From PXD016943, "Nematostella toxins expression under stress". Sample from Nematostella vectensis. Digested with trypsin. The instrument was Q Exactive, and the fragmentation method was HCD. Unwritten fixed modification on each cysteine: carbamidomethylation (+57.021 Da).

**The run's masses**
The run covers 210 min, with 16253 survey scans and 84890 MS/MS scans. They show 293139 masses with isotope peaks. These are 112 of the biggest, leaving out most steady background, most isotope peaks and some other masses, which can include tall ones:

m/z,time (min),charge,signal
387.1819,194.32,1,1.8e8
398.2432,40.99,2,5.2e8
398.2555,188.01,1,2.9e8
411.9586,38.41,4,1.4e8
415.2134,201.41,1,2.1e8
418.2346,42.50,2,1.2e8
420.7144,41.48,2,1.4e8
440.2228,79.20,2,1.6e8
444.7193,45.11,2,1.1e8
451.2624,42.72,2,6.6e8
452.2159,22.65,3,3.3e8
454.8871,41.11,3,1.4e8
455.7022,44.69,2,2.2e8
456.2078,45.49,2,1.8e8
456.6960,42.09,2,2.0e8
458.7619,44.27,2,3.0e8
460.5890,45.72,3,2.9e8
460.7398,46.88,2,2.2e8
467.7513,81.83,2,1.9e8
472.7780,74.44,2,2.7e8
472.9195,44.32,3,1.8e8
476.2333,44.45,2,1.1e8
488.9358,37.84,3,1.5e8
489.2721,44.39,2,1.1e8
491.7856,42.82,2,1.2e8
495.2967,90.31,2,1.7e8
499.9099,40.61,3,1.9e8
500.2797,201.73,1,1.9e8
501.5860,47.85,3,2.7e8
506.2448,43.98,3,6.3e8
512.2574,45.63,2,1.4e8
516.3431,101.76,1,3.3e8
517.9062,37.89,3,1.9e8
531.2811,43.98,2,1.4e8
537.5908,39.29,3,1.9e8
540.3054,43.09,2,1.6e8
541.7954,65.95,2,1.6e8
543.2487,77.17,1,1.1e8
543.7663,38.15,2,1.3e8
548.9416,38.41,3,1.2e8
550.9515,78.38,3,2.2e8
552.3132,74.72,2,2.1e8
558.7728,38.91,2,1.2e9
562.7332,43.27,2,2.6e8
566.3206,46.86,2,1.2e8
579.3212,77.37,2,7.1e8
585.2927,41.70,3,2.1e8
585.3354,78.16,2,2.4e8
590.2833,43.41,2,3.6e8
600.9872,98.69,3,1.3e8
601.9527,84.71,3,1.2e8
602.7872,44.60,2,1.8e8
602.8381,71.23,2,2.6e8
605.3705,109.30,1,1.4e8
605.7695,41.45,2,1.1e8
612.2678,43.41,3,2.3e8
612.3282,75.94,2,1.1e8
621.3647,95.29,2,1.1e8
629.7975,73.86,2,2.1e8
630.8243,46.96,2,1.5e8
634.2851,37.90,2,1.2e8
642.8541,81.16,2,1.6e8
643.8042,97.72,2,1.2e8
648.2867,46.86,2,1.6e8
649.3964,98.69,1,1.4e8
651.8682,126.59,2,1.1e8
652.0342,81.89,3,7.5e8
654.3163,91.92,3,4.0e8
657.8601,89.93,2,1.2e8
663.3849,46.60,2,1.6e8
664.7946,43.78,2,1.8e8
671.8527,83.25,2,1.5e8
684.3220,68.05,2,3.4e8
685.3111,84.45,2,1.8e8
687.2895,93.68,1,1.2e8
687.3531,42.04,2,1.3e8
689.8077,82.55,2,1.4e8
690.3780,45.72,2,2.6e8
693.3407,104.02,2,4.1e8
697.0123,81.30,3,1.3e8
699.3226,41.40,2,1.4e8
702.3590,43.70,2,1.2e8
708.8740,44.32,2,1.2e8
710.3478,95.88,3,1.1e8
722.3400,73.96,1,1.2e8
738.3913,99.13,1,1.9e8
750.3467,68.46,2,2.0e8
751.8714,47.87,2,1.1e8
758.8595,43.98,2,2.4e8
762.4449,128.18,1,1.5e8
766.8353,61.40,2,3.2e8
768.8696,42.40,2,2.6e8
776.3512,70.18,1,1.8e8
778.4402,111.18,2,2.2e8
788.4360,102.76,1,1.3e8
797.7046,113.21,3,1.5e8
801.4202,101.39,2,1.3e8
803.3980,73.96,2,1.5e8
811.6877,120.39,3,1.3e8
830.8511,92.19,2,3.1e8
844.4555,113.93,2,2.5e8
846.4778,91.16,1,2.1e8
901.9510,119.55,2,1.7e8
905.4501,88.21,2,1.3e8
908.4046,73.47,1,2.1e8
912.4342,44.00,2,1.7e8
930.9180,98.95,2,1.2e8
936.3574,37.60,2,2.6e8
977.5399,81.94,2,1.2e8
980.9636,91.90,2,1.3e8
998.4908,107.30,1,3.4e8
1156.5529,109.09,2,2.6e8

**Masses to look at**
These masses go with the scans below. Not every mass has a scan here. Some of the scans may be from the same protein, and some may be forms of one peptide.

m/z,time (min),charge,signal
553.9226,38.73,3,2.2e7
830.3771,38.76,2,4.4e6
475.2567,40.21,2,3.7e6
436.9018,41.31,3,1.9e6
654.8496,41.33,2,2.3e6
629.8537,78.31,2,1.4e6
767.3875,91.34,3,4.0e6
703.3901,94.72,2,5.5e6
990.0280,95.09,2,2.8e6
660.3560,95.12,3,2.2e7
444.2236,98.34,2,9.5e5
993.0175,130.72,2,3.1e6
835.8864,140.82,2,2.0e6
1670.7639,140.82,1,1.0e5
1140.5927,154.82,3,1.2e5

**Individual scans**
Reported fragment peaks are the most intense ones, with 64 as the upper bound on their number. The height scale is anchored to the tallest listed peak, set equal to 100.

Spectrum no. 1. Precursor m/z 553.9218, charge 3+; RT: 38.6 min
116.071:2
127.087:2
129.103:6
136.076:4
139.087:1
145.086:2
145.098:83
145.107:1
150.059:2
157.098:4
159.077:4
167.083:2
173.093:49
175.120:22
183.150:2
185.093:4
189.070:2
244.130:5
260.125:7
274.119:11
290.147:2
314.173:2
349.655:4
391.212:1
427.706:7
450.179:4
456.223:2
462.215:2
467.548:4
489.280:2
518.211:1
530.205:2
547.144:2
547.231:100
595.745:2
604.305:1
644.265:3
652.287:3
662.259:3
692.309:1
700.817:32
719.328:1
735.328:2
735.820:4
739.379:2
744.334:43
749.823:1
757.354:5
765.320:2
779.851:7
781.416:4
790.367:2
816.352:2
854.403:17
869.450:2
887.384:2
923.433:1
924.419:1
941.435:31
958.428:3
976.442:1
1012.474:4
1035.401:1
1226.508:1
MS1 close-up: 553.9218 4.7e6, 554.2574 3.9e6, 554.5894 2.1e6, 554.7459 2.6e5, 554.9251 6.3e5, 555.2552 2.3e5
Leading candidate: TASPIRENEDPCDR - near certain
Protein: Propionyl-CoA carboxylase beta chain, mitochondrial (NEMVEDRAFT_v1g188859, A7SED5)
Interpreted peaks: y1 175.120, y2 290.147, y3 450.179, y4 547.231, y4²⁺ 274.119, y5 662.259, y9²⁺ 595.745, y10²⁺ 652.287, y11²⁺ 700.817, y11³⁺ 467.548, y12²⁺ 744.334, y13²⁺ 779.851, b2 173.093, b3 260.125, b8 869.450, y4-NH3 530.205, y11-NH3²⁺ 692.309, y12-H2O²⁺ 735.328, y12-NH3²⁺ 735.820, a2 145.098, SP-CO internal 157.098, AS internal 159.077, SP-H2O internal 167.083, SP internal 185.093, PIRENE internal 739.379

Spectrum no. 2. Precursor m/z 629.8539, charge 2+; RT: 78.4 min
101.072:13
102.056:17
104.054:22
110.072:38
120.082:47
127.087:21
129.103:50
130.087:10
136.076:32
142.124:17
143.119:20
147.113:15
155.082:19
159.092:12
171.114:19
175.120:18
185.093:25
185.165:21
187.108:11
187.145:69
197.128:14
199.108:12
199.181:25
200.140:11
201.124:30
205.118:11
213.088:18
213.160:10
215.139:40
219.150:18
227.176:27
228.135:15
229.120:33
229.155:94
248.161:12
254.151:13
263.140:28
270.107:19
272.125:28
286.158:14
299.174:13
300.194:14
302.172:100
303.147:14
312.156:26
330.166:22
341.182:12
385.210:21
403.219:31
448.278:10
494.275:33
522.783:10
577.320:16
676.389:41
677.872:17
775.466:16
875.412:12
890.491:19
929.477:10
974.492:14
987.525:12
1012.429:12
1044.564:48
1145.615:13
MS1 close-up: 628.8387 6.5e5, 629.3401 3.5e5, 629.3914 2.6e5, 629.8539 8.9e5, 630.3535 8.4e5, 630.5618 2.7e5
Leading candidate: ITGPDVVETVTK - near certain
Protein: Propionyl-CoA carboxylase beta chain, mitochondrial (NEMVEDRAFT_v1g188859, A7SED5)
Interpreted peaks: y1 147.113, y2 248.161, y4 448.278, y5 577.320, y6 676.389, y7 775.466, y8 890.491, y9 987.525, y9²⁺ 494.275, y10 1044.564, y10²⁺ 522.783, y11 1145.615, b2 215.139, y1-H2O 129.103, y1-NH3 130.087, b2-H2O 197.128, b3-H2O 254.151, a2 187.145, GPD internal 270.107, TVT internal 302.172, PDV internal 312.156, VET internal 330.166, E immonium 102.056

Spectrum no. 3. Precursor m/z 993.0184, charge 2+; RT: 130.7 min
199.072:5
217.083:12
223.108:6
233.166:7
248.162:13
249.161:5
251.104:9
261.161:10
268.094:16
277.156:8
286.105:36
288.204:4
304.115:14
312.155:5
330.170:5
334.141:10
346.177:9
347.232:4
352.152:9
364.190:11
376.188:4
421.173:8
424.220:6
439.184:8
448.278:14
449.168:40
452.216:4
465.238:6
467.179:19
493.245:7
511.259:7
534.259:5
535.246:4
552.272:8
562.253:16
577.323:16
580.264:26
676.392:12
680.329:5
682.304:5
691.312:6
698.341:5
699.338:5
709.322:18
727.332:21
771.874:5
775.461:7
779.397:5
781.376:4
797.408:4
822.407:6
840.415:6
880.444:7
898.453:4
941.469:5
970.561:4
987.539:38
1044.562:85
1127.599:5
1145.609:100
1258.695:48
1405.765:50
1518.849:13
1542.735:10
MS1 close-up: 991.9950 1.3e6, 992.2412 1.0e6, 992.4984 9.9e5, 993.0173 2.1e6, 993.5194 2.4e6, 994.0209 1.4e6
Compared with scan 2, the neutral mass is about 726.33 Da heavier. The peaks in common include scan 2's y2, y4, y5, y6, y7, y9, y10 and y11. Moved by the same mass: scan 2's b2 to 941.469 (b8 here).
Leading candidate: DTSYLFITGPDVVETVTK - near certain
Protein: Propionyl-CoA carboxylase beta chain, mitochondrial (NEMVEDRAFT_v1g188859, A7SED5)
Interpreted peaks: y2 248.162, y3 347.232, y4 448.278, y5 577.323, y6 676.392, y7 775.461, y9 987.539, y10 1044.562, y11 1145.609, y12 1258.695, y13 1405.765, y14 1518.849, b2 217.083, b3 304.115, b4 467.179, b5 580.264, b6 727.332, b7 840.415, b8 941.469, y11-H2O 1127.599, b2-H2O 199.072, b3-H2O 286.105, b4-H2O 449.168, b5-H2O 562.253, b6-H2O 709.322, b7-H2O 822.407, a4 439.184, a5 552.272, a6 699.338, SY-CO internal 223.108, LF-CO internal 233.166, YL-CO internal 249.161, SY internal 251.104, LF internal 261.161, YL internal 277.156, PDV internal 312.155, VET internal 330.170, TSY-H2O internal 334.141, SYL-H2O internal 346.177, TSY internal 352.152, SYL internal 364.190, TSYL internal 465.238, SYLF internal 511.259

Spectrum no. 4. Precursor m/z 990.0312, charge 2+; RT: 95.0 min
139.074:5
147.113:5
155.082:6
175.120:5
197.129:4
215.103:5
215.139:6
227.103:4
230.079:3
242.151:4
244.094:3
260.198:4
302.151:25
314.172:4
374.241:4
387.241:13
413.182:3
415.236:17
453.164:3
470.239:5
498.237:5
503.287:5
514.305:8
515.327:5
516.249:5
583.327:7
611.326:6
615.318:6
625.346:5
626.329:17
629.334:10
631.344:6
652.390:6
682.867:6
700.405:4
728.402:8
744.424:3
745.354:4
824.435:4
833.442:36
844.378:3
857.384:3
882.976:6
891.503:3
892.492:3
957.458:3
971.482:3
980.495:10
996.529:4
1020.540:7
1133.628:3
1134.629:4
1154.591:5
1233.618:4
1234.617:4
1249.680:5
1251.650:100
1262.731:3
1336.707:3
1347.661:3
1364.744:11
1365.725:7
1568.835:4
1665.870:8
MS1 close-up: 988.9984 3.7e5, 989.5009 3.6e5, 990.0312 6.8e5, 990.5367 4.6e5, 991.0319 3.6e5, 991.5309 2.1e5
Leading candidate: VDVPGFLPGTSQEHGGIIR - near certain
Protein: Propionyl-CoA carboxylase beta chain, mitochondrial (NEMVEDRAFT_v1g188859, A7SED5)
Interpreted peaks: y1 175.120, y5 515.327, y6 652.390, y9 996.529, y11 1154.591, y12 1251.650, y12²⁺ 626.329, y13 1364.744, y13²⁺ 682.867, y15 1568.835, y16 1665.870, y16²⁺ 833.442, y17²⁺ 882.976, b2 215.103, b3 314.172, b6 615.318, b7 728.402, y12-H2O 1233.618, y12-NH3 1234.617, y16-H2O²⁺ 824.435, a7 700.405, PG internal 155.082, VP internal 197.129, PGF internal 302.151, PGFL internal 415.236

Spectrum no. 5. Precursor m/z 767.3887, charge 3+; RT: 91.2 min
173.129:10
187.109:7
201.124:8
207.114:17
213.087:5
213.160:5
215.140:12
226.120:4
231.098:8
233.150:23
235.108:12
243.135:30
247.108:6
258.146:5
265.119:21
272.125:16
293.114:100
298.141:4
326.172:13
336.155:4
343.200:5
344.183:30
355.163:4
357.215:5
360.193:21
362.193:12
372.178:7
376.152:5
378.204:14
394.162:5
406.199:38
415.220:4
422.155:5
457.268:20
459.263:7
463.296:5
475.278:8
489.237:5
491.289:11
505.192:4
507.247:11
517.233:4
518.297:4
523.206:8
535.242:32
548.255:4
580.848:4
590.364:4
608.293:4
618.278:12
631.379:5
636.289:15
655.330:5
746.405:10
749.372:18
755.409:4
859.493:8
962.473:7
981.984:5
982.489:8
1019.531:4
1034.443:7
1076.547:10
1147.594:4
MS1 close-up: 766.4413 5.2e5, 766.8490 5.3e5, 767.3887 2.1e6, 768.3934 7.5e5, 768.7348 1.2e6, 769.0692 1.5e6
Leading candidate: TVGVVGNQPTEAAGCLDINASVK - very likely
Protein: Propionyl-CoA carboxylase beta chain, mitochondrial (NEMVEDRAFT_v1g188859, A7SED5)
Interpreted peaks: y5 518.297, y6 631.379, y7 746.405, y8 859.493, y9 1019.531, y10 1076.547, y11 1147.594, b2 201.124, b3 258.146, b4 357.215, b8 755.409, a2 173.129

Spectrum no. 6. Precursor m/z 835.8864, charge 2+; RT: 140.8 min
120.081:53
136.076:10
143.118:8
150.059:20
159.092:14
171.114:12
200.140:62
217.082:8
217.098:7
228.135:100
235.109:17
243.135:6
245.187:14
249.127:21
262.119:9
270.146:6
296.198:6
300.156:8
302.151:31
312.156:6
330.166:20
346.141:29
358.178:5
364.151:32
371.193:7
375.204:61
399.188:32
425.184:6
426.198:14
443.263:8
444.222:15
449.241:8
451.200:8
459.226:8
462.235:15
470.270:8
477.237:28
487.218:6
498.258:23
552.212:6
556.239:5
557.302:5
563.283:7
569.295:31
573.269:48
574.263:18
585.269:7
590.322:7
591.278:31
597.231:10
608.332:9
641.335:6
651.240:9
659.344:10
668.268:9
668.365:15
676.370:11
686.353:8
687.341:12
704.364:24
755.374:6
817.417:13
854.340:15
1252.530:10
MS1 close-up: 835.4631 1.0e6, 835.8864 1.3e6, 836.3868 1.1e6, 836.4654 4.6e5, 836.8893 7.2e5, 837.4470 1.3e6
Leading candidate: GDFNYAWPTAEVAVM - very likely
Protein: Propionyl-CoA carboxylase beta chain, mitochondrial (NEMVEDRAFT_v1g188859, A7SED5)
Interpreted peaks: y1 150.059, y2 249.127, y8 817.417, b5 597.231, b6 668.268, b7 854.340, b11 1252.530, b6-NH3 651.240, F immonium 120.081, Y immonium 136.076, W immonium 159.092

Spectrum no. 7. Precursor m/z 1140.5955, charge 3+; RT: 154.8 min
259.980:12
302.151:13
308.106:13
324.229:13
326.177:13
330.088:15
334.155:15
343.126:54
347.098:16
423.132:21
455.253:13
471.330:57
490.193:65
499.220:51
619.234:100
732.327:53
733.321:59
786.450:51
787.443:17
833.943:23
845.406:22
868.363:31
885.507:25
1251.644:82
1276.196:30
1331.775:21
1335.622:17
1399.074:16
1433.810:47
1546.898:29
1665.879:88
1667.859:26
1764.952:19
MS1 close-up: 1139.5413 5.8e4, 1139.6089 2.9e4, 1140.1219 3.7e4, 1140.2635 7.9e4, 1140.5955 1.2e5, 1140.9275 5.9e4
Leading candidate: FCDAFNIPIITFVDVPGFLPGTSQEHGGIIR selected as M+2 - toss-up
Protein: Propionyl-CoA carboxylase beta chain, mitochondrial (NEMVEDRAFT_v1g188859, A7SED5), if the peptide is right
Interpreted peaks: y8²⁺ 455.253, y12 1251.644, y16 1665.879, y17 1764.952, b2 308.106, b3 423.132, b7 868.363, PGF internal 302.151, IPI internal 324.229

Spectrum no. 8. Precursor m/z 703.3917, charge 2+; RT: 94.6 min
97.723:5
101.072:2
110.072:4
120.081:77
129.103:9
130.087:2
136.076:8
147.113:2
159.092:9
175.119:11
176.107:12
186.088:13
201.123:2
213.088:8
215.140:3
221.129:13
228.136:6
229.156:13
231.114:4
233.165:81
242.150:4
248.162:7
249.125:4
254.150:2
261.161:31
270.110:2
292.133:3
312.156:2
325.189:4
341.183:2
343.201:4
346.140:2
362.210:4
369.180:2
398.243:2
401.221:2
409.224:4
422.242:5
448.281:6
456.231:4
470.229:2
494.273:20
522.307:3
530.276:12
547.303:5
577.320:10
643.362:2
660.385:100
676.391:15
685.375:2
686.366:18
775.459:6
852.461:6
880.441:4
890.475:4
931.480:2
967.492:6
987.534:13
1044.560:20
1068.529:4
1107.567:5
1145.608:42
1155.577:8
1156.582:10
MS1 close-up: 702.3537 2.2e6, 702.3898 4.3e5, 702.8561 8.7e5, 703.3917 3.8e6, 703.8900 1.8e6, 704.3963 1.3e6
Against scan 2, this peptide measures about 147.08 Da heavier. Shared peaks include scan 2's y5, y6, y7, y8, y9, y9²⁺, y10 and y11. Moved by the same mass: scan 2's b2 to 362.210 (b3 here).
Leading candidate: FITGPDVVETVTK - near certain
Protein: Propionyl-CoA carboxylase beta chain, mitochondrial (NEMVEDRAFT_v1g188859, A7SED5)
Interpreted peaks: y1 147.113, y2 248.162, y4 448.281, y5 577.320, y6 676.391, y7 775.459, y8 890.475, y9 987.534, y9²⁺ 494.273, y10 1044.560, y11 1145.608, b2 261.161, b3 362.210, y1-H2O 129.103, y1-NH3 130.087, b4-H2O 401.221, a2 233.165, TV internal 201.123, PD internal 213.088, IT internal 215.140, GPD internal 270.110, PDV internal 312.156, GPDV internal 369.180, F immonium 120.081

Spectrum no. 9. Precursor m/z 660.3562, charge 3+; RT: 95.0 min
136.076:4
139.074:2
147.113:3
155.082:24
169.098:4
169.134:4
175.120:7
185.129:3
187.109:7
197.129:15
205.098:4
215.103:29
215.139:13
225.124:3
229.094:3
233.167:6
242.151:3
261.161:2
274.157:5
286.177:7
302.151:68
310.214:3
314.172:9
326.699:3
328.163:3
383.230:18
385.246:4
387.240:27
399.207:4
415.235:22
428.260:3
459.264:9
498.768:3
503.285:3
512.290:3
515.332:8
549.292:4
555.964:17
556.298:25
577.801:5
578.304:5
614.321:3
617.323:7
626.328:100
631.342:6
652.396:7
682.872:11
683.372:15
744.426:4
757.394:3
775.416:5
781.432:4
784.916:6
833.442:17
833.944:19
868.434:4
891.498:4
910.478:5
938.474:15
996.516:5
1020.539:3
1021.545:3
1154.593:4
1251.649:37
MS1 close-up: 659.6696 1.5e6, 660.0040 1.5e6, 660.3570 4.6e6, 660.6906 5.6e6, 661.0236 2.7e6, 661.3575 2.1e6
Same neutral mass as scan 4, in a different charge state and at about the same time. The peaks in common include that scan's y5, y6, y9, y11, y12, y12²⁺, y13²⁺ and y16²⁺.
Leading candidate: VDVPGFLPGTSQEHGGIIR - near certain
Protein: Propionyl-CoA carboxylase beta chain, mitochondrial (NEMVEDRAFT_v1g188859, A7SED5)
Interpreted peaks: y1 175.120, y5 515.332, y6 652.396, y6²⁺ 326.699, y7 781.432, y9 996.516, y9²⁺ 498.768, y10²⁺ 549.292, y11 1154.593, y11²⁺ 577.801, y12 1251.649, y12²⁺ 626.328, y13²⁺ 682.872, y15²⁺ 784.916, y16²⁺ 833.442, y16³⁺ 555.964, b2 215.103, b3 314.172, y12-H2O²⁺ 617.323, a2 187.109, a3 286.177, PG internal 155.082, VP-CO internal 169.134, VP internal 197.129, GF internal 205.098, FL-CO internal 233.167, FL internal 261.161, PGF internal 302.151, PGFL internal 415.235, PGFLP internal 512.290, y16³⁺ 13C 556.298, y11²⁺ 13C 578.304, y13²⁺ 13C 683.372, y16²⁺ 13C 833.944

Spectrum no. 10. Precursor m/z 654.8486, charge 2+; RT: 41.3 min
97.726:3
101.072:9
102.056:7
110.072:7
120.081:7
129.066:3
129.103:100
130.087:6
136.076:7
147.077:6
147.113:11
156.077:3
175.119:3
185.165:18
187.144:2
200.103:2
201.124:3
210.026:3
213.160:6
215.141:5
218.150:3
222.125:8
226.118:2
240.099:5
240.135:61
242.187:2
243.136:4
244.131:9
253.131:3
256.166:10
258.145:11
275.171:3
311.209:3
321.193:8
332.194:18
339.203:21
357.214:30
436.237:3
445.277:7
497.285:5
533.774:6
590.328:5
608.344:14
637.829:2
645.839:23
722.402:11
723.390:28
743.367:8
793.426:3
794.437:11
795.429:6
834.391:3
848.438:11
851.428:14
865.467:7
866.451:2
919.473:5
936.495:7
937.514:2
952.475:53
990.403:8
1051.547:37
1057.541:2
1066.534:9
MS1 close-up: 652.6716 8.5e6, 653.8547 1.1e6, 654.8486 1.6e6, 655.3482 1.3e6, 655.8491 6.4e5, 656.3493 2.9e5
Leading candidate: EKVTQDYLGGAK - near certain
Protein: Propionyl-CoA carboxylase beta chain, mitochondrial (NEMVEDRAFT_v1g188859, A7SED5)
Interpreted peaks: y1 147.113, y2 218.150, y3 275.171, y4 332.194, y5 445.277, y6 608.344, y8 851.428, y9 952.475, y10 1051.547, y11²⁺ 590.328, b2 258.145, b3 357.214, y1-H2O 129.103, y1-NH3 130.087, y2-NH3 201.124, y8-NH3 834.391, b2-H2O 240.135, b3-H2O 339.203, a1 102.056, precursor-H2O²⁺ 645.839, GA internal 129.066, Q immonium 101.072, Y immonium 136.076

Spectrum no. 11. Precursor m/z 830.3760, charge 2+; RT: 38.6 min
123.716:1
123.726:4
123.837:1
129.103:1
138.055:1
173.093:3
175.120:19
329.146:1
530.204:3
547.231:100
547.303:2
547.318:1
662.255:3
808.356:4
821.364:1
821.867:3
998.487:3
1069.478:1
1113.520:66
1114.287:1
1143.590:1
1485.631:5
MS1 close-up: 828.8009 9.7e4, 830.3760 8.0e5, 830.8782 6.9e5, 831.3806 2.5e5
Same neutral mass as scan 1, in a different charge state and at about the same time. Recurring here: that scan's b2, y1, y4 and y5.
Leading candidate: TASPIRENEDPCDR - very likely
Protein: Propionyl-CoA carboxylase beta chain, mitochondrial (NEMVEDRAFT_v1g188859, A7SED5)
Interpreted peaks: y1 175.120, y4 547.231, y5 662.255, b2 173.093, b9 998.487, b10 1113.520, b13 1485.631, y4-NH3 530.204, precursor-H2O²⁺ 821.364, precursor-NH3²⁺ 821.867

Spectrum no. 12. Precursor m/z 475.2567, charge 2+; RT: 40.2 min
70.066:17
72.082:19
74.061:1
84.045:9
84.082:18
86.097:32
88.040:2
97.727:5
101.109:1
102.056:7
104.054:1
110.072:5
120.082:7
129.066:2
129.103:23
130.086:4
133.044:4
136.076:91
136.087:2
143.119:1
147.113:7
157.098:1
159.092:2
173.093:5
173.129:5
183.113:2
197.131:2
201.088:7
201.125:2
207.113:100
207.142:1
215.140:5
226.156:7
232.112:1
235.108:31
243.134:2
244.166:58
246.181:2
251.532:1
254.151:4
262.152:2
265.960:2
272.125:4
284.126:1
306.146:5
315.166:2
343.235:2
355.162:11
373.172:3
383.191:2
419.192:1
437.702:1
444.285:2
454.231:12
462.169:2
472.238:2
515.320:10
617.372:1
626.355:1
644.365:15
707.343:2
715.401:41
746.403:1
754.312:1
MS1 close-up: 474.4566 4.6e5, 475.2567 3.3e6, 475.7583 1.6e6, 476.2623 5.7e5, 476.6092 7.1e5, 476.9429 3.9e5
Leading candidate: AYAEATVPK - near certain
Protein: Propionyl-CoA carboxylase beta chain, mitochondrial (NEMVEDRAFT_v1g188859, A7SED5)
Interpreted peaks: y1 147.113, y2 244.166, y3 343.235, y4 444.285, y5 515.320, y6 644.365, y7 715.401, b2 235.108, b3 306.146, y1-H2O 129.103, y1-NH3 130.086, y2-H2O 226.156, y6-H2O 626.355, a2 207.113, AT internal 173.093, TV-CO internal 173.129, TV-H2O internal 183.113, VP internal 197.131, AE internal 201.088, TV internal 201.125, AEA internal 272.125, AEAT internal 373.172, P immonium 70.066, V immonium 72.082, T immonium 74.061, E-H2O immonium 84.045, K-NH3 immonium 84.082, K immonium 101.109, E immonium 102.056, Y immonium 136.076

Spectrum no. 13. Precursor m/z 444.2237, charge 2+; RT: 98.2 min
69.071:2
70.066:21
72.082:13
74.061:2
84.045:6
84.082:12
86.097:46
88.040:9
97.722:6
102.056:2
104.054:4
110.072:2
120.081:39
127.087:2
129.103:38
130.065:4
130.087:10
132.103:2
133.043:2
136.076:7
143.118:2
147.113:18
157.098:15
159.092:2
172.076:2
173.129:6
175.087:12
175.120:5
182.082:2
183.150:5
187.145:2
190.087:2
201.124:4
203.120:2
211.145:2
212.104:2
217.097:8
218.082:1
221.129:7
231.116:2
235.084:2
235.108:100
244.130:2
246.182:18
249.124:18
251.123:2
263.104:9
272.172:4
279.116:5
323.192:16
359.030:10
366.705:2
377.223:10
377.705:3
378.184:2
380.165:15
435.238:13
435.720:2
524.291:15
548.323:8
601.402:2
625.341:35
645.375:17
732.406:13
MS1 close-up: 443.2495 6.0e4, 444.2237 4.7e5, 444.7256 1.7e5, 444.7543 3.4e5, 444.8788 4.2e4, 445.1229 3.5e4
Leading candidate: DFTFMVK - near certain
Protein: Propionyl-CoA carboxylase beta chain, mitochondrial (NEMVEDRAFT_v1g188859, A7SED5)
Interpreted peaks: y1 147.113, y2 246.182, y3 377.223, y4 524.291, y5 625.341, b2 263.104, y1-H2O 129.103, y1-NH3 130.087, y6-H2O²⁺ 377.705, a1 88.040, a2 235.108, MV-CO internal 203.120, FT-CO internal 221.129, MV internal 231.116, FT internal 249.124, FM-CO internal 251.123, FM internal 279.116, FMV internal 378.184, TFM internal 380.165, V immonium 72.082, T immonium 74.061, K-NH3 immonium 84.082, M immonium 104.054, F immonium 120.081

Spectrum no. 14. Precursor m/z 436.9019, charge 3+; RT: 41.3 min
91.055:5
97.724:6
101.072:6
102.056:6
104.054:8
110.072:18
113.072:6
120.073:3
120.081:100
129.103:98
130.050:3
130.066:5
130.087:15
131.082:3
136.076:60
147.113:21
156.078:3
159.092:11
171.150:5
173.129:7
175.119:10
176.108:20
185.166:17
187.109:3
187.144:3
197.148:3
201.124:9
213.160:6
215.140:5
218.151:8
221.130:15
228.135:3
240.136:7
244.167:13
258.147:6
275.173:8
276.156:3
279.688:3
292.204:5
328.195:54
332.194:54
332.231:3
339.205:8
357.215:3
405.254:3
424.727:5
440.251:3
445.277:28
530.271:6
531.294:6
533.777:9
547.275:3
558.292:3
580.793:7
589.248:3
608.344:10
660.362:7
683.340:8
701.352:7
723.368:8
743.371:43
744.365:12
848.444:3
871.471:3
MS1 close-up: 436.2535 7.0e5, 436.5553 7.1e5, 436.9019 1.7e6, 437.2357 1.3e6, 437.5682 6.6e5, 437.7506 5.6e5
The same neutral mass as scan 10, at another charge and at about the same time. Shared peaks include that scan's b2, b3, y1, y2, y3, y4, y5 and y6.
Leading candidate: EKVTQDYLGGAK - near certain
Protein: Propionyl-CoA carboxylase beta chain, mitochondrial (NEMVEDRAFT_v1g188859, A7SED5)
Interpreted peaks: y1 147.113, y2 218.151, y3 275.173, y4 332.194, y5 445.277, y6 608.344, y7 723.368, b2 258.147, b3 357.215, b6 701.352, y1-H2O 129.103, y1-NH3 130.087, y2-NH3 201.124, b2-H2O 240.136, b3-H2O 339.205, b4-H2O 440.251, b6-H2O 683.340, a1 102.056, LGG internal 228.135, Q immonium 101.072, Y immonium 136.076

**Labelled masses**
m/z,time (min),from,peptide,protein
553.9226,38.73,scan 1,TASPIRENEDPCDR,"Propionyl-CoA carboxylase beta chain, mitochondrial (A7SED5)"
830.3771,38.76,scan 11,TASPIRENEDPCDR,"Propionyl-CoA carboxylase beta chain, mitochondrial (A7SED5)"
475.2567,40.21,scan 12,AYAEATVPK,"Propionyl-CoA carboxylase beta chain, mitochondrial (A7SED5)"
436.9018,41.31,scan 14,EKVTQDYLGGAK,"Propionyl-CoA carboxylase beta chain, mitochondrial (A7SED5)"
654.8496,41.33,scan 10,EKVTQDYLGGAK,"Propionyl-CoA carboxylase beta chain, mitochondrial (A7SED5)"
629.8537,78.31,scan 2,ITGPDVVETVTK,"Propionyl-CoA carboxylase beta chain, mitochondrial (A7SED5)"
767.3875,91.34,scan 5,TVGVVGNQPTEAAGCLDINASVK,"Propionyl-CoA carboxylase beta chain, mitochondrial (A7SED5)"
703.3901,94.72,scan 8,FITGPDVVETVTK,"Propionyl-CoA carboxylase beta chain, mitochondrial (A7SED5)"
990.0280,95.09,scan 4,VDVPGFLPGTSQEHGGIIR,"Propionyl-CoA carboxylase beta chain, mitochondrial (A7SED5)"
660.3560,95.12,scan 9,VDVPGFLPGTSQEHGGIIR,"Propionyl-CoA carboxylase beta chain, mitochondrial (A7SED5)"
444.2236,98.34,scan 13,DFTFMVK,"Propionyl-CoA carboxylase beta chain, mitochondrial (A7SED5)"
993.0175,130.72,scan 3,DTSYLFITGPDVVETVTK,"Propionyl-CoA carboxylase beta chain, mitochondrial (A7SED5)"
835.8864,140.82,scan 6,GDFNYAWPTAEVAVM,"Propionyl-CoA carboxylase beta chain, mitochondrial (A7SED5)"
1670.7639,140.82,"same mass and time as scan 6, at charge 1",GDFNYAWPTAEVAVM,"Propionyl-CoA carboxylase beta chain, mitochondrial (A7SED5)"
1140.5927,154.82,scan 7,FCDAFNIPIITFVDVPGFLPGTSQEHGGIIR selected as M+2 (uncertain),"Propionyl-CoA carboxylase beta chain, mitochondrial (A7SED5), if the peptide is right"

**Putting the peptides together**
- Scans 1, 2, 3, 4, 5, 6, 8, 9, 10, 11, 12, 13 and 14: 10 peptides of Propionyl-CoA carboxylase beta chain, mitochondrial (NEMVEDRAFT_v1g188859, A7SED5). These scans cover residues 220-256, 292-305, 359-381, 400-418, 426-434 and 457-471 of its 547 residues. Scan 7 may belong here too.